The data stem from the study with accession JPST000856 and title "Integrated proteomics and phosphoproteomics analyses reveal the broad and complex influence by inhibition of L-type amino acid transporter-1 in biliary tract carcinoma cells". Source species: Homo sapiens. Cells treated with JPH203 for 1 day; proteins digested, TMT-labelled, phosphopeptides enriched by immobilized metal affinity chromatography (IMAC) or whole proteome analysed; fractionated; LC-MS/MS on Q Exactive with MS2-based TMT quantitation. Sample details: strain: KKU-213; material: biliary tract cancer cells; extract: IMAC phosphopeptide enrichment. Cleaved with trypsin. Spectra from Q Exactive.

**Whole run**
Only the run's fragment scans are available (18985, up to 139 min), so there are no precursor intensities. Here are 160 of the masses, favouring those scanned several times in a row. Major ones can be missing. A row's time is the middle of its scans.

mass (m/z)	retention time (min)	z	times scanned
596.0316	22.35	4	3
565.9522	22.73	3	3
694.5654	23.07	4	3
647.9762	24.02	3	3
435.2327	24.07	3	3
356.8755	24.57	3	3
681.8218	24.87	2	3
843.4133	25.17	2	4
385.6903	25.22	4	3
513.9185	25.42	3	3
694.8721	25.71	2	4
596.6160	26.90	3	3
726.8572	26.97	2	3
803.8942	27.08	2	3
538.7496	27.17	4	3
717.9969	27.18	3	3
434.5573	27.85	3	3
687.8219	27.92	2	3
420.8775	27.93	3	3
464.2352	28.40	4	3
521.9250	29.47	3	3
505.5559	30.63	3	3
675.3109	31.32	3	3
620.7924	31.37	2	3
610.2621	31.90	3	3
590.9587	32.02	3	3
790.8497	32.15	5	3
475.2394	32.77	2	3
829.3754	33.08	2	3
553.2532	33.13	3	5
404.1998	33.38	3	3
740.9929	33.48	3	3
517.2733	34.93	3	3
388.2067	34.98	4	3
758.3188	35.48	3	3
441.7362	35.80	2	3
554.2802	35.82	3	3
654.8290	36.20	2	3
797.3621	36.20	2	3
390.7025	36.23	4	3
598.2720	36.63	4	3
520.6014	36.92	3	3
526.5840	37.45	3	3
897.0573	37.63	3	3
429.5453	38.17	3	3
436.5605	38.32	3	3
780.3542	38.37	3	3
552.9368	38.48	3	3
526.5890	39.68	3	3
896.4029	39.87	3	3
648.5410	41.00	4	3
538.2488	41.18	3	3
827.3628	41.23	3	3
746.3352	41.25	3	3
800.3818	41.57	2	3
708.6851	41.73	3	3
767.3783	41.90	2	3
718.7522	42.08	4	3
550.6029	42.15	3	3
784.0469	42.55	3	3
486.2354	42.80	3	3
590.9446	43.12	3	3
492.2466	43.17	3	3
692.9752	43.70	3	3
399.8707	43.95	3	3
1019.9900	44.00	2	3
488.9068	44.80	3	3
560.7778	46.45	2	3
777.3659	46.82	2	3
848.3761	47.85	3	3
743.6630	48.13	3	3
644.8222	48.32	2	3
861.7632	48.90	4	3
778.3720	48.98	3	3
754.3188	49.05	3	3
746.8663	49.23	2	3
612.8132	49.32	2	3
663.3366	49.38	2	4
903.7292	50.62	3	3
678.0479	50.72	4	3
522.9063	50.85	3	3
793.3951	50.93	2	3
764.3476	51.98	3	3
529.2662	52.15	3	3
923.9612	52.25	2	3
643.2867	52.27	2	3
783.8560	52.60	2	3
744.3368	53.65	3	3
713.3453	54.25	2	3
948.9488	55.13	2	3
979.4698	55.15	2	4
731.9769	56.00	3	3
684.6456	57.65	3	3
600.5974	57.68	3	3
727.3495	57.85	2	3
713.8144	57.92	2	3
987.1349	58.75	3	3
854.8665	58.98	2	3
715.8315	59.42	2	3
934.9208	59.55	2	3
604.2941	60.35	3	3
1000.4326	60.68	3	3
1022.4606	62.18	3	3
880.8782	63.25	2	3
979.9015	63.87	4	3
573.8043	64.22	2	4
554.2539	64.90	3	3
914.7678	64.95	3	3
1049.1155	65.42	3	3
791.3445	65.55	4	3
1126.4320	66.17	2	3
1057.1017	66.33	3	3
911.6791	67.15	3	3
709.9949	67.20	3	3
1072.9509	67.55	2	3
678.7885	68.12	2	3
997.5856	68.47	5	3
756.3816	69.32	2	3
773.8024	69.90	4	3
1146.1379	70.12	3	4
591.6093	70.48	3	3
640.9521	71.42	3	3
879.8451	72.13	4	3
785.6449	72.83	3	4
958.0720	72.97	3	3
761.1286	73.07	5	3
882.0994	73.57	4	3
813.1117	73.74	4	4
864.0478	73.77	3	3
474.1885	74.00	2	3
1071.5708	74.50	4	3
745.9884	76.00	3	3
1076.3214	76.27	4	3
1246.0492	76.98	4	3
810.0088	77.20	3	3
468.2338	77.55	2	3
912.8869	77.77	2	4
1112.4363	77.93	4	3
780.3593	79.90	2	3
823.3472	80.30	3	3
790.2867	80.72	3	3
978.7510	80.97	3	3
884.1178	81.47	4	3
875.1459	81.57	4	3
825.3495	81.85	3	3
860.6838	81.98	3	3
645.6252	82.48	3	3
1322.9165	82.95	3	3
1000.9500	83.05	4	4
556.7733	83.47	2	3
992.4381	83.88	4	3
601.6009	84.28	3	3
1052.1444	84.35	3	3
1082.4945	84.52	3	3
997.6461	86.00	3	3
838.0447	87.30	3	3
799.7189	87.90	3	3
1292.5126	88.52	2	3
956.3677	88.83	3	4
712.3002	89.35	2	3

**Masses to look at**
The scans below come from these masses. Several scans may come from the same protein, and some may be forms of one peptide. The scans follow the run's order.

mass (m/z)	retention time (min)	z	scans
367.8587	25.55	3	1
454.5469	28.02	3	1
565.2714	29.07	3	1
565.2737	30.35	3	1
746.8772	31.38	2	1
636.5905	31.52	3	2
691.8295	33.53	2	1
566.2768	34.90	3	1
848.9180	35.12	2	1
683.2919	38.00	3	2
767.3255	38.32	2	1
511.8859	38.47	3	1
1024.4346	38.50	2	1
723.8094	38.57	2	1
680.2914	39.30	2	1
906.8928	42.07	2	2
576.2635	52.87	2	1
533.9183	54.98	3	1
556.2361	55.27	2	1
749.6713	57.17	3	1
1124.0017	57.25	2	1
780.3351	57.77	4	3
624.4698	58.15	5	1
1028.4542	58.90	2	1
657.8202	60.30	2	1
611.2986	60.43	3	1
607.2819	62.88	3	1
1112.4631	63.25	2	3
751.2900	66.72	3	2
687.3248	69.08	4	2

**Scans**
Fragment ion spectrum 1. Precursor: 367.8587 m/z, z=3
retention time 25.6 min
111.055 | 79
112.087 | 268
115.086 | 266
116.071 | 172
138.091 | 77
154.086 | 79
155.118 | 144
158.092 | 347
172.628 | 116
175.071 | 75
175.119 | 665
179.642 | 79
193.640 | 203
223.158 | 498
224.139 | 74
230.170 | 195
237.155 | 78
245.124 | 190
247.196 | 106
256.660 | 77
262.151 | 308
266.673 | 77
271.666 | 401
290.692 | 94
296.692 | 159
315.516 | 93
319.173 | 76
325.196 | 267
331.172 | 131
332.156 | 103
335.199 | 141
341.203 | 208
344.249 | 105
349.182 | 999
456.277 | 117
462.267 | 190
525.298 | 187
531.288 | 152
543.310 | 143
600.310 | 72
Marked peaks: 175.119 y1+ +R; 262.151 y2+ +S; 349.182 y3+ +S; 462.267 y4+ +L; 193.640 b1++ +[TMT6plex]-R; 237.155 b2++ +S; 158.092 y1-NH3+; 245.124 y2-NH3+; 331.172 y3-H2O+; 332.156 y3-NH3+; 531.288 y5-H3PO4+; 456.277 b2-NH3+; 271.666 b3-H3PO4++; 335.199 parent-H3PO4+++; 175.071 int(SS); 112.087 Imm-R-NH3; 230.170 tag ion
Interpretation: [TMT6plex]-RSS[Phospho]LSSR - 98%
From: Nuclear pore complex protein Nup133 (NUP133, Q8WUM0) (or a close relative)

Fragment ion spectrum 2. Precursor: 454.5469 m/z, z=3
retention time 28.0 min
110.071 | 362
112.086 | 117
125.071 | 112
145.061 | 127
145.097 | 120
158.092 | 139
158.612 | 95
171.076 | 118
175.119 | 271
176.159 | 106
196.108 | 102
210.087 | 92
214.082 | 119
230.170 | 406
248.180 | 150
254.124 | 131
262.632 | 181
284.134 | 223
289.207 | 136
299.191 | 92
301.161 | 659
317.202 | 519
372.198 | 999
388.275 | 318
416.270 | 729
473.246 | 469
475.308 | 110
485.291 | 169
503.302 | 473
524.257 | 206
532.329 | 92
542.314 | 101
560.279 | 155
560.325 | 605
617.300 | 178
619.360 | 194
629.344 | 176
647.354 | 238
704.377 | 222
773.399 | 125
Marked peaks: 175.119 y1+ +R; 317.202 b1+ +[TMT6plex]-S; 416.270 b2+ +V; 503.302 b3+ +S; 560.325 b4+ +G; 647.354 b5+ +S; 704.377 b6+ +G; 158.092 y1-NH3+; 301.161 y3-H3PO4+; 372.198 y4-H3PO4+; 473.246 y5-H3PO4+; 560.279 y6-H3PO4+; 617.300 y7-H3PO4+; 485.291 b3-H2O+; 542.314 b4-H2O+; 629.344 b5-H2O+; 773.399 b7-H2O+; 289.207 a1+; 388.275 a2+; 475.308 a3+; 532.329 a4+; 619.360 a5+; 145.061 int(SG); 112.086 Imm-R-NH3; 230.170 tag ion
Interpretation: [TMT6plex]-SVSGSGSTAGS[Phospho]R - 99%
From: Plectin (PLEC, Q15149)

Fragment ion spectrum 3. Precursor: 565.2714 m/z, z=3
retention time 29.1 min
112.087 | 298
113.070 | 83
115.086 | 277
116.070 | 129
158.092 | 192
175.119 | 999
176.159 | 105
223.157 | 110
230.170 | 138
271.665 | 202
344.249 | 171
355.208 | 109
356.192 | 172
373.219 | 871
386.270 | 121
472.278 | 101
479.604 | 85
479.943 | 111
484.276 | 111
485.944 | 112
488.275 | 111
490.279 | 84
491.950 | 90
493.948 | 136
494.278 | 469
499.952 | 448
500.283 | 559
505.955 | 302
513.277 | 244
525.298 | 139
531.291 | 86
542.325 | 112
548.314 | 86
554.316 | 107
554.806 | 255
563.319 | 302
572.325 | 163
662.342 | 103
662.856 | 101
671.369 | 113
Marked peaks: 175.119 y1+ +R; 373.219 y3+ +PT; 386.270 b1+ +[TMT6plex]-R; 158.092 y1-NH3+; 355.208 y3-H2O+; 356.192 y3-NH3+; 513.277 y5-H3PO4+; 542.325 b3-H3PO4+; 271.665 b3-H3PO4++; 112.087 Imm-R-NH3; 230.170 tag ion
Interpretation: [TMT6plex]-RSS[Phospho]LSSRGT[Phospho]PTR - 40%; or [TMT6plex]-RS[Phospho]SLSSRGT[Phospho]PTR - 15%; or [TMT6plex]-RSS[Phospho]LSS[Phospho]RGTPTR - 10%; or [TMT6plex]-RSS[Phospho]LS[Phospho]SRGTPTR - 10%
The doubt is over which residue is modified.
From: Nuclear pore complex protein Nup133 (NUP133, Q8WUM0), if the peptide is right

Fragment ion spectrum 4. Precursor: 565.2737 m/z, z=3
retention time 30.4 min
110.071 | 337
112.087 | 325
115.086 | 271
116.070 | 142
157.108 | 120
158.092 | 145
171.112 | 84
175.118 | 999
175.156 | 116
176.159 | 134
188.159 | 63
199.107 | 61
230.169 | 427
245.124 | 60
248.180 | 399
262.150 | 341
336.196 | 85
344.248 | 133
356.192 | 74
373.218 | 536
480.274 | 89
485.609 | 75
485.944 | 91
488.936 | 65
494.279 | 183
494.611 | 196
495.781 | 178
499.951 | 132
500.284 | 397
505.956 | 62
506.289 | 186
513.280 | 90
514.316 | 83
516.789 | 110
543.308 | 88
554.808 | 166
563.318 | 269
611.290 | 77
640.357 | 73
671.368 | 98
Marked peaks: 175.118 y1+ +R; 373.218 y3+ +PT; 157.108 y1-H2O+; 158.092 y1-NH3+; 356.192 y3-NH3+; 513.280 y5-H3PO4+; 112.087 Imm-R-NH3; 230.169 tag ion
Interpretation: [TMT6plex]-RS[Phospho]SLSSRGT[Phospho]PTR - 25%; or [TMT6plex]-RSSLS[Phospho]SRGT[Phospho]PTR - 20%; or [TMT6plex]-RSSLSS[Phospho]RGT[Phospho]PTR - 15%; or [TMT6plex]-RSS[Phospho]LSSRGT[Phospho]PTR - 15%
The doubt is over which residue is modified.
From: Nuclear pore complex protein Nup133 (NUP133, Q8WUM0), if the peptide is right

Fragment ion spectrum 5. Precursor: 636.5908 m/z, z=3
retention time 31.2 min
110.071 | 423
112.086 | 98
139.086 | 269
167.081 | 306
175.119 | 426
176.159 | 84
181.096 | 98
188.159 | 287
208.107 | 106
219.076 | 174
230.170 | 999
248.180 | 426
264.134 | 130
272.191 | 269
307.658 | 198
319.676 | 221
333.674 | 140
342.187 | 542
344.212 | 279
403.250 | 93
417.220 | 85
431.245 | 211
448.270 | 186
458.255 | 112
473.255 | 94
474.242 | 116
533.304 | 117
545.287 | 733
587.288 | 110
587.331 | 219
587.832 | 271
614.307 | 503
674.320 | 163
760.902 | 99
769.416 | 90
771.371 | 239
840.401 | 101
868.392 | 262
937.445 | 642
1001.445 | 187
Marked peaks: 175.119 y1+ +R; 417.220 y3+ +NQ; 344.212 b1+ +[TMT6plex]-N; 431.245 b2+ +S; 545.287 b3+ +N; 587.288 y5-CH4SO+; 674.320 y6-CH4SO+; 771.371 y7-CH4SO+; 1001.445 y9-H3PO4+; 614.307 b4-H3PO4+; 403.250 a2+; 112.086 Imm-R-NH3; 230.170 tag ion
Interpretation: [TMT6plex]-NSNS[Phospho]PPS[Phospho]PSSM[Oxidation]NQR - 55%; or [TMT6plex]-NSNS[Phospho]PPSPS[Phospho]SM[Oxidation]NQR - 25%; or [TMT6plex]-NSNS[Phospho]PPSPSS[Phospho]M[Oxidation]NQR - 20%
The doubt is over which residue is modified.
From: Interferon regulatory factor 2-binding protein 2 (IRF2BP2, Q7Z5L9)

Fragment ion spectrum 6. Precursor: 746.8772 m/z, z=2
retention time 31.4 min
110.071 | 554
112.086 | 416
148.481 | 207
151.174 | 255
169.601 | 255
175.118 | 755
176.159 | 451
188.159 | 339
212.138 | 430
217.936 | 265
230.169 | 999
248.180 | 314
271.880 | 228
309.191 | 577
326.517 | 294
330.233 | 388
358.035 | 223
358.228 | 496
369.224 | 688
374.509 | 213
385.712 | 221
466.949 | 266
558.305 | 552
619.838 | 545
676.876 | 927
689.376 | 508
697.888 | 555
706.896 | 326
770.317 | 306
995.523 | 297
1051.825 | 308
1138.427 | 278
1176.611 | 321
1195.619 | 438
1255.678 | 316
Marked peaks: 175.118 y1+ +R; 369.224 y3+ +PP; 358.228 b1+ +[TMT6plex]-Q; 558.305 b3+ +AE; 330.233 a1+; 697.888 parent-H3PO4++; 112.086 Imm-R-NH3; 230.169 tag ion
Interpretation: [TMT6plex]-QAEATRAS[Phospho]PPR - 75%; or [TMT6plex]-QAEAT[Phospho]RASPPR - 15%
The doubt is over which residue is modified.
From: Uncharacterized protein C6orf132 (C6orf132, Q5T0Z8)

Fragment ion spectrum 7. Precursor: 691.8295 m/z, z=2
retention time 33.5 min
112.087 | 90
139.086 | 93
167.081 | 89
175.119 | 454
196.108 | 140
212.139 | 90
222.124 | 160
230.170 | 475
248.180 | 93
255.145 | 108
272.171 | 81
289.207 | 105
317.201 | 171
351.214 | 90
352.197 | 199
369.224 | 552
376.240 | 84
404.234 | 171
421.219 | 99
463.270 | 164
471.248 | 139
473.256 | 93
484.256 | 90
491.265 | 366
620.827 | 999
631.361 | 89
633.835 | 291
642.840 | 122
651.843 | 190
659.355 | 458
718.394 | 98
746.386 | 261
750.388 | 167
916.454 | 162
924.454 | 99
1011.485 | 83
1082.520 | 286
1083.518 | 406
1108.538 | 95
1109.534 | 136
Marked peaks: 175.119 y1+ +R; 272.171 y2+ +P; 369.224 y3+ +P; 317.201 b1+ +[TMT6plex]-S; 404.234 b2+ +S; 491.265 b3+ +S; 659.355 b5+ +PA; 746.386 b6+ +S; 255.145 y2-NH3+; 351.214 y3-H2O+; 352.197 y3-NH3+; 473.256 b3-H2O+; 916.454 b8-H3PO4+; 289.207 a1+; 376.240 a2+; 463.270 a3+; 631.361 a5+; 718.394 a6+; 642.840 parent-H3PO4++; 112.087 Imm-R-NH3; 230.170 tag ion
Interpretation: [TMT6plex]-SSSPASTS[Phospho]PPR - 95%
From: T-complex protein 11-like protein 2 (TCP11L2, Q8N4U5)

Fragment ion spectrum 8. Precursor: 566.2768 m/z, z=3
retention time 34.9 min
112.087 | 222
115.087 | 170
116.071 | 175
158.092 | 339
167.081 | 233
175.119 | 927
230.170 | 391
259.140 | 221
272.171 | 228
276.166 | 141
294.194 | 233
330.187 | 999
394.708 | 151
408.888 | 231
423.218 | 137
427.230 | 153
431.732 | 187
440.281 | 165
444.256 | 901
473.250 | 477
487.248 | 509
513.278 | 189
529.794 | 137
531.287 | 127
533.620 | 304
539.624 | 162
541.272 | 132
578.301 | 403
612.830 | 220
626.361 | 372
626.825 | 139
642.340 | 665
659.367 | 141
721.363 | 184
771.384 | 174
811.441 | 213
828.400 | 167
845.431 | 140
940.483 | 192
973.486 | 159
Marked peaks: 175.119 y1+ +R; 276.166 y2+ +T; 444.256 y4+ +PA; 659.367 b4+; 330.187 b4++; 394.708 b5++ +E; 845.431 b6+ +G; 423.218 b6++; 973.486 b7+ +Q; 487.248 b7++; 158.092 y1-NH3+; 259.140 y2-NH3+; 427.230 y4-NH3+; 513.278 y5-H3PO4+; 626.361 y6-H3PO4+; 811.441 y8-H3PO4+; 940.483 y9-H3PO4+; 440.281 b2-NH3+; 642.340 b4-NH3+; 771.384 b5-NH3+; 828.400 b6-NH3+; 578.301 b9-H3PO4++; 626.825 b10-H3PO4++; 533.620 parent-H3PO4+++; 112.087 Imm-R-NH3; 230.170 tag ion
Interpretation: [TMT6plex]-ARSDEGQLS[Phospho]PATR - 99%
From: Plectin (PLEC, Q15149)

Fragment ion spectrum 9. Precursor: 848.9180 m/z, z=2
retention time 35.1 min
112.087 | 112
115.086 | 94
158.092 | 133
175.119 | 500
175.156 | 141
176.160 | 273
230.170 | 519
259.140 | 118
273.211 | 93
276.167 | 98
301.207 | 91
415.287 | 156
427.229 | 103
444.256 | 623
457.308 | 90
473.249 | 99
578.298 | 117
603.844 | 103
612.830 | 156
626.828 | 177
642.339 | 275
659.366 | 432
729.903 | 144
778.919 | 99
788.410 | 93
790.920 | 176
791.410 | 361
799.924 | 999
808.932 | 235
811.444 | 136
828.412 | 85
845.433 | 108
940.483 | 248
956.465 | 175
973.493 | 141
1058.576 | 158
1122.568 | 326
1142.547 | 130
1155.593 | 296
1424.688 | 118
Same neutral mass as scan 8, in a different charge state and at about the same time. The peaks in common include scan 8's b4+, b6+, b7+, y1+, y2+ and y4+.
Marked peaks: 175.119 y1+ +R; 276.167 y2+ +T; 444.256 y4+ +PA; 301.207 b1+ +[TMT6plex]-A; 457.308 b2+ +R; 659.366 b4+ +SD; 788.410 b5+ +E; 845.433 b6+ +G; 973.493 b7+ +Q; 158.092 y1-NH3+; 259.140 y2-NH3+; 427.229 y4-NH3+; 811.444 y8-H3PO4+; 940.483 y9-H3PO4+; 1142.547 y11-H3PO4+; 642.339 b4-NH3+; 828.412 b6-NH3+; 956.465 b7-NH3+; 1155.593 b9-H3PO4+; 578.298 b9-H3PO4++; 626.828 b10-H3PO4++; 273.211 a1+; 799.924 parent-H3PO4++; 112.087 Imm-R-NH3; 230.170 tag ion
Interpretation: [TMT6plex]-ARSDEGQLS[Phospho]PATR - 99%
From: Plectin (PLEC, Q15149)

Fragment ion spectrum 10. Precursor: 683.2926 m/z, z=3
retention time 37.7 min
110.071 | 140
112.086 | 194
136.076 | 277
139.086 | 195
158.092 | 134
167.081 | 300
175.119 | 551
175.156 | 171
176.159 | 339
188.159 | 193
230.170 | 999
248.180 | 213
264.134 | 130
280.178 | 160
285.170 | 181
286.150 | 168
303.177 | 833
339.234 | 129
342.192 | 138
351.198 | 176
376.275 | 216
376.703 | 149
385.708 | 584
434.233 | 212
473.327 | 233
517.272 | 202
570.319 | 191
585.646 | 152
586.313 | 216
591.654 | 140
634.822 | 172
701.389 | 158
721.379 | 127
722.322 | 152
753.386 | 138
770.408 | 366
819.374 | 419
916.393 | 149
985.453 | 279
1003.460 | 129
Marked peaks: 175.119 y1+ +R; 303.177 y2+ +Q; 722.322 y6+; 819.374 y7+ +P; 701.389 b4+; 351.198 b4++; 158.092 y1-NH3+; 286.150 y2-NH3+; 985.453 y9-H3PO4+; 570.319 b3-NH3+; 285.170 b3-H2O++; 342.192 b4-H2O++; 770.408 b5-H3PO4+; 385.708 b5-H3PO4++; 434.233 b6-H3PO4++; 112.086 Imm-R-NH3; 230.170 tag ion
Interpretation: [TMT6plex]-RNSNS[Phospho]PPS[Phospho]PSSMNQR - 95%
From: Interferon regulatory factor 2-binding protein 2 (IRF2BP2, Q7Z5L9)

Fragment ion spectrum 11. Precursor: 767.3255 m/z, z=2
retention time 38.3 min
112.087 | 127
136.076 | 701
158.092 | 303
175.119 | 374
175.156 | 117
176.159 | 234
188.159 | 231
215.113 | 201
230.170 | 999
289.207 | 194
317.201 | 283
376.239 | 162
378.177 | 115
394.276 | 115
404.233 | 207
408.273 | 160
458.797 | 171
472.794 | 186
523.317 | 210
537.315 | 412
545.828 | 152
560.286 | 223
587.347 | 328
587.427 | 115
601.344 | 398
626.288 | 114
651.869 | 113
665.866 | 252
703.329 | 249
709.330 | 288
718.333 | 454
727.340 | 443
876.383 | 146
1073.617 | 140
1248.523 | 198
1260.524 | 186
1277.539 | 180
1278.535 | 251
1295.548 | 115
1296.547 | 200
Marked peaks: 175.119 y1+ +R; 626.288 y6+; 876.383 y8+ +YS; 317.201 b1+ +[TMT6plex]-S; 404.233 b2+ +S; 158.092 y1-NH3+; 215.113 y2-NH3+; 378.177 y3-NH3+; 560.286 b4-H3PO4+; 289.207 a1+; 376.239 a2+; 718.333 parent-H3PO4++; 112.087 Imm-R-NH3; 136.076 Imm-Y; 230.170 tag ion
Interpretation: [TMT6plex]-SSSS[Phospho]YSSSGYGR - 30%; or [TMT6plex]-SSS[Phospho]SYSSSGYGR - 15%
The doubt is over which residue is modified.
From: Plectin (PLEC, Q15149), if the peptide is right

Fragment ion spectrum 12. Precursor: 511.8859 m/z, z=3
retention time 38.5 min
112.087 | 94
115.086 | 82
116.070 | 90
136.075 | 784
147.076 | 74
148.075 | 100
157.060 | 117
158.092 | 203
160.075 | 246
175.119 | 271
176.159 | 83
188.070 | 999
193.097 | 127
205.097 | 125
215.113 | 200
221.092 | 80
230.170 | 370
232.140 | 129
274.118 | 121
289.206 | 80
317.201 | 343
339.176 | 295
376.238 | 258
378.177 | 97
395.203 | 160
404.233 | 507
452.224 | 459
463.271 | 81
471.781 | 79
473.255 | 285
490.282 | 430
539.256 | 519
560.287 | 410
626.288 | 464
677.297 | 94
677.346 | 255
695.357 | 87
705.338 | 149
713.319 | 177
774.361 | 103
Marked peaks: 175.119 y1+ +R; 232.140 y2+ +G; 395.203 y3+ +Y; 452.224 y4+ +G; 539.256 y5+ +S; 626.288 y6+ +S; 713.319 y7+ +S; 317.201 b1+ +[TMT6plex]-S; 404.233 b2+ +S; 158.092 y1-NH3+; 215.113 y2-NH3+; 378.177 y3-NH3+; 473.255 b3-H3PO4+; 560.287 b4-H3PO4+; 289.206 a1+; 376.238 a2+; 193.097 int(GY-CO); 221.092 int(GY); 112.087 Imm-R-NH3; 136.075 Imm-Y; 230.170 tag ion
Interpretation: [TMT6plex]-SSS[Phospho]SYSSSGYGR - 55%; or [TMT6plex]-SSSS[Phospho]YSSSGYGR - 35%
The doubt is over which residue is modified.
From: Plectin (PLEC, Q15149)

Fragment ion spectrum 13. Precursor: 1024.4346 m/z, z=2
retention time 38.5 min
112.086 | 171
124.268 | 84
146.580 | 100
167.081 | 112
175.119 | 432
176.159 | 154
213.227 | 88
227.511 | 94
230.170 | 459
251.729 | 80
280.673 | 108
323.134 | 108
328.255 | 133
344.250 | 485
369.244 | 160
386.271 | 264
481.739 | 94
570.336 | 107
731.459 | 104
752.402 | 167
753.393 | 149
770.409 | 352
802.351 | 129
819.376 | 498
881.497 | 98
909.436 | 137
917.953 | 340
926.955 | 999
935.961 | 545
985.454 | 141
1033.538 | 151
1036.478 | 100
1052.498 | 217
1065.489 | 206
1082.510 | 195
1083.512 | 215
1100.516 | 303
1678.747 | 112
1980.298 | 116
Marked peaks: 175.119 y1+ +R; 819.376 y7+; 386.271 b1+ +[TMT6plex]-R; 802.351 y7-NH3+; 985.454 y9-H3PO4+; 1082.510 y10-H3PO4+; 770.409 b5-H3PO4+; 112.086 Imm-R-NH3; 230.170 tag ion; 1083.512 y10-H3PO4+ iso1
Interpretation: [TMT6plex]-RNSNS[Phospho]PPS[Phospho]PSSMNQR - 80%; or [TMT6plex]-RNS[Phospho]NSPPS[Phospho]PSSMNQR - 10%
The doubt is over which residue is modified.
From: Interferon regulatory factor 2-binding protein 2 (IRF2BP2, Q7Z5L9)

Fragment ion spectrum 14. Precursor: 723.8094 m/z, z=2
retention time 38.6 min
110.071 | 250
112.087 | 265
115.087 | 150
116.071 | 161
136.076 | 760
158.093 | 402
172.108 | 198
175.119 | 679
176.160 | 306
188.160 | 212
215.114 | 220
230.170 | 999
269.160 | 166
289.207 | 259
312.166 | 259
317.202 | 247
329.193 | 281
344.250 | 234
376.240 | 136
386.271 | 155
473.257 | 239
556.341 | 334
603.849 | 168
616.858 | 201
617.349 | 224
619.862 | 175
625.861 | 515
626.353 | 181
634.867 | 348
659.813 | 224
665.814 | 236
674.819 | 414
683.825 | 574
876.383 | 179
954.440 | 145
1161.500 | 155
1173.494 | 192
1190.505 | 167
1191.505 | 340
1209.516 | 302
Marked peaks: 175.119 y1+ +R; 876.383 y8+; 317.202 b1+ +[TMT6plex]-S; 158.093 y1-NH3+; 215.114 y2-NH3+; 473.257 b3-H3PO4+; 954.440 b8-H3PO4+; 289.207 a1+; 376.240 a2+; 674.819 parent-H3PO4++; 112.087 Imm-R-NH3; 136.076 Imm-Y; 230.170 tag ion
Interpretation: [TMT6plex]-SSS[Phospho]YSSSGYGR - 50%; or [TMT6plex]-SS[Phospho]SYSSSGYGR - 25%
The doubt is over which residue is modified.
From: Plectin (PLEC, Q15149), if the peptide is right

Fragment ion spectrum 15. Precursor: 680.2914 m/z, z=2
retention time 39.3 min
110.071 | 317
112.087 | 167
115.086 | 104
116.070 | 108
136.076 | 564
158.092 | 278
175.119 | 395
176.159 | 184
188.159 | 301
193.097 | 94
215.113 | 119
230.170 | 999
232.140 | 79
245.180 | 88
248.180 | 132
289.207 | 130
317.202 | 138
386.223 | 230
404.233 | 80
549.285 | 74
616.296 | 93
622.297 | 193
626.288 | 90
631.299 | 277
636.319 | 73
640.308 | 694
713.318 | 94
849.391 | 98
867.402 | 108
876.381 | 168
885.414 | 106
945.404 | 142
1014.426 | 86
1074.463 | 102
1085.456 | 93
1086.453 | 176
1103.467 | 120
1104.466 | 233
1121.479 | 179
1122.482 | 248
Marked peaks: 175.119 y1+ +R; 232.140 y2+ +G; 626.288 y6+; 713.318 y7+ +S; 876.381 y8+ +Y; 317.202 b1+ +[TMT6plex]-S; 158.092 y1-NH3+; 215.113 y2-NH3+; 945.404 y9-H3PO4+; 386.223 b2-H3PO4+; 549.285 b3-H3PO4+; 636.319 b4-H3PO4+; 867.402 b7-H3PO4+; 289.207 a1+; 631.299 parent-H3PO4++; 112.087 Imm-R-NH3; 136.076 Imm-Y; 230.170 tag ion
Interpretation: [TMT6plex]-SS[Phospho]YSSSGYGR - 95%
From: Plectin (PLEC, Q15149)

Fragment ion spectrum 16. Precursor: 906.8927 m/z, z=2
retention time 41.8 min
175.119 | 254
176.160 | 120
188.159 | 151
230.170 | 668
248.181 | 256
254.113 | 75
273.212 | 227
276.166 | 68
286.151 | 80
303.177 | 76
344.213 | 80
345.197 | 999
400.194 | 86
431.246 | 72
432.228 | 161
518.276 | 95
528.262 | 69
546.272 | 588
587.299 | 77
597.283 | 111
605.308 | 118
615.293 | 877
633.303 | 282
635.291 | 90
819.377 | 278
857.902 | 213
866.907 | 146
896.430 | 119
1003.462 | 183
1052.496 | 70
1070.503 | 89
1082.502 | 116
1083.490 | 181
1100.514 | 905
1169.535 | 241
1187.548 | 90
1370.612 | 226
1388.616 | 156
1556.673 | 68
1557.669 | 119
Compared with scan 10, this peptide measures about 235.09 Da lighter. The peaks in common include scan 10's y1+, y2+ and y7+.
Marked peaks: 175.119 y1+ +R; 303.177 y2+ +Q; 635.291 y5+ +SMN; 819.377 y7+ +PS; 1003.462 y9+ +PS; 1100.514 y10+ +P; 1187.548 y11+ +S; 345.197 b1+ +[TMT6plex]-N[Deamidated]; 286.151 y2-NH3+; 400.194 y3-NH3+; 1082.502 y10-H2O+; 1083.490 y10-NH3+; 1169.535 y11-H2O+; 1370.612 y13-H3PO4+; 528.262 b3-H3PO4+; 615.293 b4-H3PO4+; 896.430 b7-H3PO4+; 857.902 parent-H3PO4++; 230.170 tag ion
Interpretation: [TMT6plex]-N[Deamidated]S[Phospho]NSPPSPSSMNQR - 90%
From: Interferon regulatory factor 2-binding protein 2 (IRF2BP2, Q7Z5L9)

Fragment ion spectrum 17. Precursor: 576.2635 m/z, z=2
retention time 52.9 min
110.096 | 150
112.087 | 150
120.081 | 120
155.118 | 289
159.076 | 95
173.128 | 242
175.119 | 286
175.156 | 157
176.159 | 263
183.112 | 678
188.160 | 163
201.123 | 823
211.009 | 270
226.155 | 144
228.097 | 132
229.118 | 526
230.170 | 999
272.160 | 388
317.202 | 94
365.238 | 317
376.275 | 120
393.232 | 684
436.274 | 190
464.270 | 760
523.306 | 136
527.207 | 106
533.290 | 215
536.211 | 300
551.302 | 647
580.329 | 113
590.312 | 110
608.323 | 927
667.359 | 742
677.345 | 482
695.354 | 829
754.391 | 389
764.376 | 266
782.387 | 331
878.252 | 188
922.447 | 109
Marked peaks: 393.232 b1+ +[TMT6plex]-Y; 464.270 b2+ +A; 551.302 b3+ +S; 608.323 b4+ +G; 695.354 b5+ +S; 782.387 b6+ +S; 201.123 y2-H3PO4+; 272.160 y3-H3PO4+; 533.290 b3-H2O+; 590.312 b4-H2O+; 677.345 b5-H2O+; 764.376 b6-H2O+; 922.447 b8-H3PO4+; 365.238 a1+; 436.274 a2+; 523.306 a3+; 580.329 a4+; 667.359 a5+; 754.391 a6+; 159.076 int(AS); 230.170 tag ion
Interpretation: [TMT6plex]-YASGSSAS[Phospho]L - 99%
From: Plectin (PLEC, Q15149)

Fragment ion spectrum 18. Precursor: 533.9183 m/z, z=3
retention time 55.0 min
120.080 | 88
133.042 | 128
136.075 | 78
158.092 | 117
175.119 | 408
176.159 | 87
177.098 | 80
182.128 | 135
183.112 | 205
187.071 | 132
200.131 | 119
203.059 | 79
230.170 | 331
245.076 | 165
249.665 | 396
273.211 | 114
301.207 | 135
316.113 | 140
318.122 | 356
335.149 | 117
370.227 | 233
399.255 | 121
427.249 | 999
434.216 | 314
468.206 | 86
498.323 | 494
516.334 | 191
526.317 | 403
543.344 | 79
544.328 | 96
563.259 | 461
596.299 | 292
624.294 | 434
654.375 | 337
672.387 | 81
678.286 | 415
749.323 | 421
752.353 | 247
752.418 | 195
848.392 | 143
Marked peaks: 175.119 y1+ +R; 335.149 y2+ +C[Carbamidomethyl]; 434.216 y3+ +V; 563.259 y4+ +E; 678.286 y5+ +D; 749.323 y6+ +A; 848.392 y7+ +V; 301.207 b1+ +[TMT6plex]-A; 468.206 b2+ +S[Phospho]; 624.294 b4+ +GV; 752.353 b5+ +Q; 158.092 y1-NH3+; 318.122 y2-NH3+; 370.227 b2-H3PO4+; 427.249 b3-H3PO4+; 526.317 b4-H3PO4+; 654.375 b5-H3PO4+; 273.211 a1+; 596.299 a4+; 187.071 int(AD); 245.076 int(DE); 316.113 int(ADE); 133.042 Imm-C(cam); 230.170 tag ion
Interpretation: [TMT6plex]-AS[Phospho]GVQVADEVC[Carbamidomethyl]R - 99%
From: Destrin (DSTN, P60981)

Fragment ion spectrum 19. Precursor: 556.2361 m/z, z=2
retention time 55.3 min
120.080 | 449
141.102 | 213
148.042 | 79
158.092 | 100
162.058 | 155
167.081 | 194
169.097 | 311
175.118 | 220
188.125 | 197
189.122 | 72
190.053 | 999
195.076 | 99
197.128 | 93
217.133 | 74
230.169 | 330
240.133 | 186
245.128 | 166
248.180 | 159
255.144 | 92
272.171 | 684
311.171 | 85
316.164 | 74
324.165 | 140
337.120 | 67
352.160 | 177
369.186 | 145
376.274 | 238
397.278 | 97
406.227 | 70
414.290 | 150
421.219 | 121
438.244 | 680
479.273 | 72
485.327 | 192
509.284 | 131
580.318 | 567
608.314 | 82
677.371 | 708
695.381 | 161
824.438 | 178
Marked peaks: 175.118 y1+ +R; 272.171 y2+ +P; 190.053 b1+ +[Acetyl]-M[Oxidation]; 337.120 b2+ +F; 158.092 y1-NH3+; 255.144 y2-NH3+; 438.244 y4-H3PO4+; 509.284 y5-H3PO4+; 580.318 y6-H3PO4+; 677.371 y7-H3PO4+; 824.438 y8-H3PO4+; 162.058 a1+; 141.102 int(PA-CO); 169.097 int(PA); 217.133 int(FP-CO); 240.133 int(PAA); 245.128 int(FP); 316.164 int(FPA); 120.080 Imm-F
Interpretation: [Acetyl]-M[Oxidation]FPAAPS[Phospho]PR - 99%
From: Nuclear pore complex protein Nup133 (NUP133, Q8WUM0)

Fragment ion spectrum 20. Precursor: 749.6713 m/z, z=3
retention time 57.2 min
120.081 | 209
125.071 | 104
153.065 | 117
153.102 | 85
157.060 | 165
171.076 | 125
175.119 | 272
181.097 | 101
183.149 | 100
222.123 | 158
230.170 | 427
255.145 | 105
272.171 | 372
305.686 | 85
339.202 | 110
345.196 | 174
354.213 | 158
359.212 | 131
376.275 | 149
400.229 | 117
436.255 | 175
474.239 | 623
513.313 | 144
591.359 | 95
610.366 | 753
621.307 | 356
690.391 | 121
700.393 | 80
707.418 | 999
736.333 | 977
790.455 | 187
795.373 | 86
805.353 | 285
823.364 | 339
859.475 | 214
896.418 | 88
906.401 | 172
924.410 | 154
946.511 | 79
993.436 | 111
Marked peaks: 175.119 y1+ +R; 272.171 y2+ +P; 400.229 y3+ +Q; 513.313 y4+ +L; 610.366 y5+ +P; 305.686 y5++; 707.418 y6+ +P; 354.213 y6++; 359.212 b1+ +[TMT6plex]-E; 474.239 b2+ +D; 621.307 b3+ +F; 736.333 b4+ +D; 823.364 b5+ +S; 924.410 b6+ +T; 255.145 y2-NH3+; 690.391 y6-NH3+; 790.455 y7-H3PO4+; 805.353 b5-H2O+; 906.401 b6-H2O+; 993.436 b7-H2O+; 795.373 a5+; 896.418 a6+; 339.202 int(PLQ); 436.255 int(PPLQ); 120.081 Imm-F; 230.170 tag ion
Interpretation: [TMT6plex]-EDFDSTSSSSST[Phospho]PPLQPR - 80%; or [TMT6plex]-EDFDSTSSSSS[Phospho]TPPLQPR - 5%
The doubt is over which residue is modified.
From: Cullin-4B (CUL4B, Q13620)

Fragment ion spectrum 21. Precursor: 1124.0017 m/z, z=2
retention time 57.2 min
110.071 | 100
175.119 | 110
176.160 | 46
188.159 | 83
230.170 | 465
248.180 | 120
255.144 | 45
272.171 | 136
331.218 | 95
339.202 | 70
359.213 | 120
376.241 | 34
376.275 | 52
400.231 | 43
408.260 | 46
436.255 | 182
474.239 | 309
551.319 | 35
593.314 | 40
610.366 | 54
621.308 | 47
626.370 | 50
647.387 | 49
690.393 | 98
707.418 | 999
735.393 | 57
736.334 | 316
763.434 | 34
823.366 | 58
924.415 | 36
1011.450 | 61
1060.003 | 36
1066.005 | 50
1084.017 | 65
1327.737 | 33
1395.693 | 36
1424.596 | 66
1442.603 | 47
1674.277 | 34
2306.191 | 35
Marked peaks: 175.119 y1+ +R; 272.171 y2+ +P; 400.231 y3+ +Q; 610.366 y5+ +PL; 707.418 y6+ +P; 359.213 b1+ +[TMT6plex]-E; 474.239 b2+ +D; 621.308 b3+ +F; 736.334 b4+ +D; 823.366 b5+ +S; 924.415 b6+ +T; 1011.450 b7+ +S; 255.144 y2-NH3+; 690.393 y6-NH3+; 1442.603 b12-H3PO4+; 331.218 a1+; 593.314 a3+; 339.202 int(PLQ); 436.255 int(PPLQ); 230.170 tag ion
Interpretation: [TMT6plex]-EDFDSTSSSSST[Phospho]PPLQPR - 45%; or [TMT6plex]-EDFDSTSSS[Phospho]SSTPPLQPR - 15%; or [TMT6plex]-EDFDSTSSSS[Phospho]STPPLQPR - 10%; or [TMT6plex]-EDFDSTSSSSS[Phospho]TPPLQPR - 10%
The doubt is over which residue is modified.
From: Cullin-4B (CUL4B, Q13620)

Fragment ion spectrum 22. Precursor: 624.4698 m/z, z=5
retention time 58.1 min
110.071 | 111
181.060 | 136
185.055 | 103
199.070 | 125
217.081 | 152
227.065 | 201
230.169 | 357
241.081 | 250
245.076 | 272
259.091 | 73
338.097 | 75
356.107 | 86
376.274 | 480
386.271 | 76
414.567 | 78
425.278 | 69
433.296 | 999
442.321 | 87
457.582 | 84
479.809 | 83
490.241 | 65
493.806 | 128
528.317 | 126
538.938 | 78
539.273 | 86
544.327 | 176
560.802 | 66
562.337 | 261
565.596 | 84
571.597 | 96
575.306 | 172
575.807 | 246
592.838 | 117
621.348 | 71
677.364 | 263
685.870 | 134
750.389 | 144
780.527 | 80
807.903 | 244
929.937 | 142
Marked peaks: 376.274 y1+ +K[TMT6plex]; 433.296 y2+ +G; 562.337 y3+ +E; 677.364 y4+ +D; 386.271 b1+ +[TMT6plex]-R; 780.527 b5+; 544.327 y3-H2O+; 425.278 b6-H3PO4++; 493.806 b7-H3PO4++; 110.071 Imm-H; 230.169 tag ion
Interpretation: [TMT6plex]-RLPALS[Phospho]HS[Phospho]EGEEDEDEEEDEGK[TMT6plex] - 90%
From: Peregrin (BRPF1, P55201)

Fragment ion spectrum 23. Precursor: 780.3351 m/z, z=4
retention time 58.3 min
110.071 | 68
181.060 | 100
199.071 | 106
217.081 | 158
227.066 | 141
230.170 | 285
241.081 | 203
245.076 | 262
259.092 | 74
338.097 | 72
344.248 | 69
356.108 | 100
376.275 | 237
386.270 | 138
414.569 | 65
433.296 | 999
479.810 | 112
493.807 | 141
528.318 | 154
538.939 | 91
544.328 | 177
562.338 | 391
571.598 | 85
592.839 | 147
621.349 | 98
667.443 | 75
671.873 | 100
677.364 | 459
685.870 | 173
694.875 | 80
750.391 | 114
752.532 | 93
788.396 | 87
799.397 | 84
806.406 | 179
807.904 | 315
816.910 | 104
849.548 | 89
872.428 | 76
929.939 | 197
The same neutral mass as scan 22, at another charge and at about the same time. Recurring here: that scan's b1+, y1+, y2+, y3+ and y4+.
Marked peaks: 376.275 y1+ +K[TMT6plex]; 433.296 y2+ +G; 562.338 y3+ +E; 677.364 y4+ +D; 806.406 y5+ +E; 386.270 b1+ +[TMT6plex]-R; 667.443 b4+ +LPA; 544.328 y3-H2O+; 788.396 y5-H2O+; 849.548 b6-H3PO4+; 493.807 b7-H3PO4++; 217.081 int(ED-CO); 227.066 int(ED-H2O); 241.081 int(EE-H2O); 245.076 int(ED); 259.092 int(EE); 110.071 Imm-H; 230.170 tag ion
Interpretation: [TMT6plex]-RLPALS[Phospho]HS[Phospho]EGEEDEDEEEDEGK[TMT6plex] - 90%
From: Peregrin (BRPF1, P55201)

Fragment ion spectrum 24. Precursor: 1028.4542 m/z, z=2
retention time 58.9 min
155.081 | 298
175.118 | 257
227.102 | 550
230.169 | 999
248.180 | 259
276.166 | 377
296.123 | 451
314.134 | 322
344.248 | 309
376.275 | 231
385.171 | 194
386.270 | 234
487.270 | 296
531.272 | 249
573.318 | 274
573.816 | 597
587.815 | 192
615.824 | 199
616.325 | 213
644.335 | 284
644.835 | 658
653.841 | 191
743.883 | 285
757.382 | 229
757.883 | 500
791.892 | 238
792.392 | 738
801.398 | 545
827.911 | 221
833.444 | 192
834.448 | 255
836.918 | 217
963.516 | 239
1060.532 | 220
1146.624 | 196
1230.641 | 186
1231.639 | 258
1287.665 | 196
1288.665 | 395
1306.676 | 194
Marked peaks: 386.270 b1+ +[TMT6plex]-R; 833.444 b6-H2O+; 230.169 tag ion
Interpretation: [TMT6plex]-RYASGSSAS[Phospho]LGGPES[Phospho]AVA - 20%; or [TMT6plex]-RYAS[Phospho]GSSASLGGPES[Phospho]AVA - 15%; or [TMT6plex]-RYASGS[Phospho]SASLGGPES[Phospho]AVA - 10%; or [TMT6plex]-RYASGSS[Phospho]ASLGGPES[Phospho]AVA - 5%
The doubt is over which residue is modified.
From: Plectin (PLEC, Q15149), if the peptide is right

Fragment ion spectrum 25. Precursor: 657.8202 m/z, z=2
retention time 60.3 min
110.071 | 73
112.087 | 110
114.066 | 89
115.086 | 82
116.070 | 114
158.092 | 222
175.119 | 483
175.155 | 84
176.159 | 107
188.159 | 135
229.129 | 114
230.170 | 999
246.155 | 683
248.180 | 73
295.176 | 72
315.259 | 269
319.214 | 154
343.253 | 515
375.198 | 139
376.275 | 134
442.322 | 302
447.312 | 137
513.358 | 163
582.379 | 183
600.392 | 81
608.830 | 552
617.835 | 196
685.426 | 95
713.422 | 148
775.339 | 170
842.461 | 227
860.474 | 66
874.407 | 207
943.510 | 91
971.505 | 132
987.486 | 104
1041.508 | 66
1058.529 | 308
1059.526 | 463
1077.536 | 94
Marked peaks: 175.119 y1+ +R; 246.155 y2+ +A; 375.198 y3+ +E; 343.253 b1+ +[TMT6plex]-L; 442.322 b2+ +V; 513.358 b3+ +A; 158.092 y1-NH3+; 229.129 y2-NH3+; 775.339 y7-H3PO4+; 874.407 y8-H3PO4+; 582.379 b4-H3PO4+; 713.422 b5-H3PO4+; 842.461 b6-H3PO4+; 971.505 b7-H3PO4+; 315.259 a1+; 608.830 parent-H3PO4++; 112.087 Imm-R-NH3; 230.170 tag ion
Interpretation: [TMT6plex]-LVAS[Phospho]MEEAR - 99%
From: Plectin (PLEC, Q15149)

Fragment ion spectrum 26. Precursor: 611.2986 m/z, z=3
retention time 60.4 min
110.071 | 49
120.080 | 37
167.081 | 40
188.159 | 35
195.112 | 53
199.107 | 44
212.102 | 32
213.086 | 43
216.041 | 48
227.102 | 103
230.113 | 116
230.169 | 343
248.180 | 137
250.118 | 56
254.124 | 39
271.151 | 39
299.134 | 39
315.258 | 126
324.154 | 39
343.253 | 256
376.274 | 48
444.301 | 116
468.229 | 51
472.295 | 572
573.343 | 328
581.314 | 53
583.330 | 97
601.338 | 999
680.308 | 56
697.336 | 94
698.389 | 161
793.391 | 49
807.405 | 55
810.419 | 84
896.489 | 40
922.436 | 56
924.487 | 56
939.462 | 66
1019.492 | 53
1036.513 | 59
Marked peaks: 230.113 y2+ +PN; 343.253 b1+ +[TMT6plex]-L; 472.295 b2+ +E; 601.338 b3+ +E; 698.389 b4+ +P; 924.487 b6+ +PE; 212.102 y2-H2O+; 213.086 y2-NH3+; 299.134 y3-H3PO4+; 697.336 y6-H3PO4+; 810.419 y7-H3PO4+; 939.462 y8-H3PO4+; 1036.513 y9-H3PO4+; 583.330 b3-H2O+; 315.258 a1+; 444.301 a2+; 573.343 a3+; 896.489 a6+; 195.112 int(PP); 199.107 int(EP-CO); 227.102 int(EP); 271.151 int(NR); 324.154 int(EPP); 230.169 tag ion
Interpretation: [TMT6plex]-LEEPPELNRQS[Phospho]PN - 99%
From: Interferon regulatory factor 2-binding protein 2 (IRF2BP2, Q7Z5L9)

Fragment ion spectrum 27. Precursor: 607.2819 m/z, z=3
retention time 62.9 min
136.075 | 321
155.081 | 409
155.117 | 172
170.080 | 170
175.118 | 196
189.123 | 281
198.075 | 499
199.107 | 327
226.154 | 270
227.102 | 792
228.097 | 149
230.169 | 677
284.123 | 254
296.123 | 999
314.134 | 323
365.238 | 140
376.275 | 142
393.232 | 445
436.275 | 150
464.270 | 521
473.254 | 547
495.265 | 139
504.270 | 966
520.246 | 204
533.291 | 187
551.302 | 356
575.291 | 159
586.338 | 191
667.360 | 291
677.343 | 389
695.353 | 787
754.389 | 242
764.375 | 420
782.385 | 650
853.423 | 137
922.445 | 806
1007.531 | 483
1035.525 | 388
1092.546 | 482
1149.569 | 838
Against scan 17, the neutral mass is about 668.31 Da heavier. The peaks in common include scan 17's b1+, b2+, b3+, b5+ and b6+.
Marked peaks: 189.123 y2+ +VA; 393.232 b1+ +[TMT6plex]-Y; 464.270 b2+ +A; 551.302 b3+ +S; 695.353 b5+ +GS; 782.385 b6+ +S; 853.423 b7+ +A; 533.291 b3-H2O+; 677.343 b5-H2O+; 764.375 b6-H2O+; 922.445 b8-H3PO4+; 1035.525 b9-H3PO4+; 1092.546 b10-H3PO4+; 1149.569 b11-H3PO4+; 365.238 a1+; 436.275 a2+; 667.360 a5+; 754.389 a6+; 155.081 int(GP); 199.107 int(PE-CO); 227.102 int(PE); 284.123 int(GPE); 296.123 int(PES-H2O); 314.134 int(PES); 136.075 Imm-Y; 230.169 tag ion
Interpretation: [TMT6plex]-YASGSSAS[Phospho]LGGPESAVA - 99%
From: Plectin (PLEC, Q15149)

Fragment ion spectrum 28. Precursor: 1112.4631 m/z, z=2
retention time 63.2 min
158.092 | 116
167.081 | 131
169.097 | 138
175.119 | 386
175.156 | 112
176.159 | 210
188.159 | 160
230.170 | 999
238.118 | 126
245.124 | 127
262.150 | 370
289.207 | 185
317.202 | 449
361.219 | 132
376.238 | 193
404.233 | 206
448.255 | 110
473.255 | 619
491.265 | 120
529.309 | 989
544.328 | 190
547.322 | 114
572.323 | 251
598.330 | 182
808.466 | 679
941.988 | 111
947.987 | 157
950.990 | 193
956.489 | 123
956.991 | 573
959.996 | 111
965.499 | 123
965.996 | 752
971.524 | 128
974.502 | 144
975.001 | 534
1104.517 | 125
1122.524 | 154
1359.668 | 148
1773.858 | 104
Marked peaks: 175.119 y1+ +R; 262.150 y2+ +S; 361.219 y3+ +V; 529.309 y5+ +PA; 317.202 b1+ +[TMT6plex]-S; 404.233 b2+ +S; 491.265 b3+ +S; 158.092 y1-NH3+; 245.124 y2-NH3+; 598.330 y6-H3PO4+; 808.466 y8-H3PO4+; 971.524 y9-H3PO4+; 473.255 b3-H2O+; 572.323 b4-H2O+; 289.207 a1+; 376.238 a2+; 169.097 int(PA); 230.170 tag ion
Interpretation: [TMT6plex]-SSSVGS[Phospho]S[Phospho]SSYPIS[Phospho]PAVSR - 20%; or [TMT6plex]-SSSVGS[Phospho]SSS[Phospho]YPIS[Phospho]PAVSR - 20%; or [TMT6plex]-SSSVGS[Phospho]SS[Phospho]SYPIS[Phospho]PAVSR - 15%; or [TMT6plex]-SSSVGSS[Phospho]SS[Phospho]YPIS[Phospho]PAVSR - 5%
The doubt is over which residue is modified.
From: Plectin (PLEC, Q15149), if the peptide is right

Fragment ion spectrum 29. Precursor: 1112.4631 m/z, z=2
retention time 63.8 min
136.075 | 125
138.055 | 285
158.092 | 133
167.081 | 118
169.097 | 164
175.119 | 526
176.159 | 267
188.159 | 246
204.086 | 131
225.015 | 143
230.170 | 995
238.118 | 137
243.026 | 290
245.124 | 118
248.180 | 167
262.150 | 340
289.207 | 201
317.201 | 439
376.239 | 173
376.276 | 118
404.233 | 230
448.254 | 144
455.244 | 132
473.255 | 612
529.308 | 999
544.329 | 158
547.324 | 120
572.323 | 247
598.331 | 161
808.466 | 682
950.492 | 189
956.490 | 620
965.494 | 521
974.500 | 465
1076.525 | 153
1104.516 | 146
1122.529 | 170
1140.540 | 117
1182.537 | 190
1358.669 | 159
Marked peaks: 175.119 y1+ +R; 262.150 y2+ +S; 529.308 y5+ +PAV; 317.201 b1+ +[TMT6plex]-S; 404.233 b2+ +S; 158.092 y1-NH3+; 245.124 y2-NH3+; 598.331 y6-H3PO4+; 808.466 y8-H3PO4+; 473.255 b3-H3PO4+; 572.323 b4-H3PO4+; 289.207 a1+; 376.239 a2+; 169.097 int(PA); 136.075 Imm-Y; 230.170 tag ion
Interpretation: [TMT6plex]-SSS[Phospho]VGS[Phospho]SSSYPIS[Phospho]PAVSR - 20%; or [TMT6plex]-SSS[Phospho]VGSSS[Phospho]SYPIS[Phospho]PAVSR - 20%; or [TMT6plex]-SSS[Phospho]VGSS[Phospho]SSYPIS[Phospho]PAVSR - 15%; or [TMT6plex]-SSS[Phospho]VGSSSS[Phospho]YPIS[Phospho]PAVSR - 15%
The doubt is over which residue is modified.
From: Plectin (PLEC, Q15149), if the peptide is right

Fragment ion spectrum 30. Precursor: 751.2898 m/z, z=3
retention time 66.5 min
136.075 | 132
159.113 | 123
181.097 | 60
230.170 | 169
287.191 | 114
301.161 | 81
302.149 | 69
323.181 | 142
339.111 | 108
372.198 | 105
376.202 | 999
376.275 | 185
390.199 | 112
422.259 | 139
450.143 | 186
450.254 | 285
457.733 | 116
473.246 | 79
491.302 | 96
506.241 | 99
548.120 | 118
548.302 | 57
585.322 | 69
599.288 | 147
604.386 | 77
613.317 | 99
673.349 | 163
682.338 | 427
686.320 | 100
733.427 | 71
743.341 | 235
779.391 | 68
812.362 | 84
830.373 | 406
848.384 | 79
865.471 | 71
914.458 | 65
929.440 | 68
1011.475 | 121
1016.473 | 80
Marked peaks: 287.191 b1+ +[TMT6plex]-G; 450.254 b2+ +Y; 613.317 b3+ +Y; 301.161 y3-H3PO4+; 372.198 y4-H3PO4+; 473.246 y5-H3PO4+; 848.384 y10-H3PO4+; 682.338 b4-H3PO4+; 779.391 b5-H3PO4+; 422.259 a2+; 585.322 a3+; 136.075 Imm-Y; 230.170 tag ion
Interpretation: [TMT6plex]-GYYS[Phospho]PYS[Phospho]VSGSGSTAGS[Phospho]R - 50%; or [TMT6plex]-GYYS[Phospho]PY[Phospho]SVSGSGSTAGS[Phospho]R - 20%
The doubt is over which residue is modified.
From: Plectin (PLEC, Q15149), if the peptide is right

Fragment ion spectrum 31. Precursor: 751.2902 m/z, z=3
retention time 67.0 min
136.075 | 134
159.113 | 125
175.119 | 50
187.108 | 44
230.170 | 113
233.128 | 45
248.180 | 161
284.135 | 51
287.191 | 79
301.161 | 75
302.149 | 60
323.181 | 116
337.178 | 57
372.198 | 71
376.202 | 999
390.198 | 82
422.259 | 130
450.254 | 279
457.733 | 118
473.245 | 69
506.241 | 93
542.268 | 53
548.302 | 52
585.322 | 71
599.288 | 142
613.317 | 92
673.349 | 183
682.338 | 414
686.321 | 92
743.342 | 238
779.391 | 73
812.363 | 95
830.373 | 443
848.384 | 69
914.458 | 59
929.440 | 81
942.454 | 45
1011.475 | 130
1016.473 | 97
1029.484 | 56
Marked peaks: 175.119 y1+ +R; 287.191 b1+ +[TMT6plex]-G; 450.254 b2+ +Y; 613.317 b3+ +Y; 301.161 y3-H3PO4+; 372.198 y4-H3PO4+; 473.245 y5-H3PO4+; 848.384 y10-H3PO4+; 682.338 b4-H3PO4+; 779.391 b5-H3PO4+; 942.454 b6-H3PO4+; 422.259 a2+; 585.322 a3+; 136.075 Imm-Y; 230.170 tag ion
Interpretation: [TMT6plex]-GYYS[Phospho]PYS[Phospho]VSGSGSTAGS[Phospho]R - 30%; or [TMT6plex]-GYYS[Phospho]PYSVS[Phospho]GSGSTAGS[Phospho]R - 20%; or [TMT6plex]-GYYS[Phospho]PYSVSGS[Phospho]GSTAGS[Phospho]R - 15%; or [TMT6plex]-GYYS[Phospho]PYSVSGSGS[Phospho]TAGS[Phospho]R - 15%
The doubt is over which residue is modified.
From: Plectin (PLEC, Q15149), if the peptide is right

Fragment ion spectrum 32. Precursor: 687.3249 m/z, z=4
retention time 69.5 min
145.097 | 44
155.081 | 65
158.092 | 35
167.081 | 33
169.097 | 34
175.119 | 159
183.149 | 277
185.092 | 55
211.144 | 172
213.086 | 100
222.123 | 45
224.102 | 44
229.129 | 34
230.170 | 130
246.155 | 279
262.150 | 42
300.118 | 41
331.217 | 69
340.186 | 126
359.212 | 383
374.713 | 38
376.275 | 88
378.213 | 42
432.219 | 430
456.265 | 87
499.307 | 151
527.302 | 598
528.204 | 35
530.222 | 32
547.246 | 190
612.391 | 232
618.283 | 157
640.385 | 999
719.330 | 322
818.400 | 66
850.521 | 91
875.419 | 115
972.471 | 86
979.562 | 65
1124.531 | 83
Marked peaks: 175.119 y1+ +R; 246.155 y2+ +A; 432.219 y4+ +GE; 547.246 y5+ +N[Deamidated]; 618.283 y6+ +A; 719.330 y7+ +T; 818.400 y8+ +V; 875.419 y9+ +G; 972.471 y10+ +P; 359.212 b1+ +[TMT6plex]-E; 456.265 b2+ +P; 527.302 b3+ +A; 640.385 b4+ +L; 850.521 b6+ +PL; 979.562 b7+ +E; 158.092 y1-NH3+; 229.129 y2-NH3+; 530.222 y5-NH3+; 331.217 a1+; 499.307 a3+; 612.391 a4+; 155.081 int(PG); 167.081 int(SP-H2O); 169.097 int(PA); 183.149 int(LP-CO); 185.092 int(SP); 211.144 int(LP); 213.086 int(PD); 340.186 int(PLE); 230.170 tag ion
Interpretation: [TMT6plex]-EPALPLEPDS[Phospho]GGNTSPGVTAN[Deamidated]GEAR - 90%
From: Rho guanine nucleotide exchange factor 2 (ARHGEF2, Q92974)

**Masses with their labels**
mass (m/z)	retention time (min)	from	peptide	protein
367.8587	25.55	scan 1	[TMT6plex]-RSS[Phospho]LSSR	NUP133 (or a close relative)
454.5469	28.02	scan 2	[TMT6plex]-SVSGSGSTAGS[Phospho]R	PLEC
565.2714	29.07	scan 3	[TMT6plex]-RSS[Phospho]LSSRGT[Phospho]PTR (only a guess)	NUP133, if the peptide is right
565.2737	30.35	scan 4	[TMT6plex]-RS[Phospho]SLSSRGT[Phospho]PTR (only a guess)	NUP133, if the peptide is right
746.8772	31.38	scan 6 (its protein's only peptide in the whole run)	[TMT6plex]-QAEATRAS[Phospho]PPR (site uncertain)	C6orf132 (rests on one peptide)
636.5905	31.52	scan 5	[TMT6plex]-NSNS[Phospho]PPS[Phospho]PSSM[Oxidation]NQR (site uncertain)	IRF2BP2
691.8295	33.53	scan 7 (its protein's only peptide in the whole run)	[TMT6plex]-SSSPASTS[Phospho]PPR	TCP11L2 (rests on one peptide)
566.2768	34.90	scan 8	[TMT6plex]-ARSDEGQLS[Phospho]PATR	PLEC
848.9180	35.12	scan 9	[TMT6plex]-ARSDEGQLS[Phospho]PATR	PLEC
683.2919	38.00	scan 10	[TMT6plex]-RNSNS[Phospho]PPS[Phospho]PSSMNQR	IRF2BP2
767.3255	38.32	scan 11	[TMT6plex]-SSSS[Phospho]YSSSGYGR (only a guess)	PLEC, if the peptide is right
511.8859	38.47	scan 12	[TMT6plex]-SSS[Phospho]SYSSSGYGR (site uncertain)	PLEC
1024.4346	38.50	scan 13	[TMT6plex]-RNSNS[Phospho]PPS[Phospho]PSSMNQR (site uncertain)	IRF2BP2
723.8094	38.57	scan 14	[TMT6plex]-SSS[Phospho]YSSSGYGR (uncertain)	PLEC, if the peptide is right
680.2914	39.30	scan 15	[TMT6plex]-SS[Phospho]YSSSGYGR	PLEC
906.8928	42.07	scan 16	[TMT6plex]-N[Deamidated]S[Phospho]NSPPSPSSMNQR	IRF2BP2
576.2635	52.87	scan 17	[TMT6plex]-YASGSSAS[Phospho]L	PLEC
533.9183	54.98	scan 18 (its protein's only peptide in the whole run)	[TMT6plex]-AS[Phospho]GVQVADEVC[Carbamidomethyl]R	DSTN (rests on one peptide)
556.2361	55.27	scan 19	[Acetyl]-M[Oxidation]FPAAPS[Phospho]PR	NUP133
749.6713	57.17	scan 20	[TMT6plex]-EDFDSTSSSSST[Phospho]PPLQPR (site uncertain)	CUL4B
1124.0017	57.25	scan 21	[TMT6plex]-EDFDSTSSSSST[Phospho]PPLQPR (site uncertain)	CUL4B
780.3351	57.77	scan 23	[TMT6plex]-RLPALS[Phospho]HS[Phospho]EGEEDEDEEEDEGK[TMT6plex]	BRPF1
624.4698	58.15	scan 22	[TMT6plex]-RLPALS[Phospho]HS[Phospho]EGEEDEDEEEDEGK[TMT6plex]	BRPF1
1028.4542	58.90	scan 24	[TMT6plex]-RYASGSSAS[Phospho]LGGPES[Phospho]AVA (only a guess)	PLEC, if the peptide is right
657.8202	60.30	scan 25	[TMT6plex]-LVAS[Phospho]MEEAR	PLEC
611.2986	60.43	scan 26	[TMT6plex]-LEEPPELNRQS[Phospho]PN	IRF2BP2
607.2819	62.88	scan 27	[TMT6plex]-YASGSSAS[Phospho]LGGPESAVA	PLEC
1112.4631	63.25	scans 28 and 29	[TMT6plex]-SSSVGS[Phospho]S[Phospho]SSYPIS[Phospho]PAVSR (only a guess)	PLEC, if the peptide is right
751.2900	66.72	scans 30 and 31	[TMT6plex]-GYYS[Phospho]PYS[Phospho]VSGSGSTAGS[Phospho]R (uncertain)	PLEC, if the peptide is right
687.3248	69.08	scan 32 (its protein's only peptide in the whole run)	[TMT6plex]-EPALPLEPDS[Phospho]GGNTSPGVTAN[Deamidated]GEAR	ARHGEF2 (rests on one peptide)

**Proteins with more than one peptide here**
- Scans 1 and 19: 2 peptides of Nuclear pore complex protein Nup133 (NUP133, Q8WUM0). These scans cover residues 1-9 and 55-61 of its 1156 residues. 1 of the peptides could also come from a close relative. Scans 3 and 4 may belong here too.
- Scans 2, 8, 9, 12, 15, 17, 25 and 27: 7 peptides of Plectin (PLEC, Q15149). These scans cover residues 712-724, 2685-2693, 4616-4627, 4655-4666 and 4668-4684 of its 4684 residues. Scans 11, 14, 24, 28, 29, 30 and 31 may belong here too.
- Scans 5, 10, 13, 16 and 26: 3 peptides of Interferon regulatory factor 2-binding protein 2 (IRF2BP2, Q7Z5L9). These scans cover residues 165-177 and 453-467 of its 587 residues.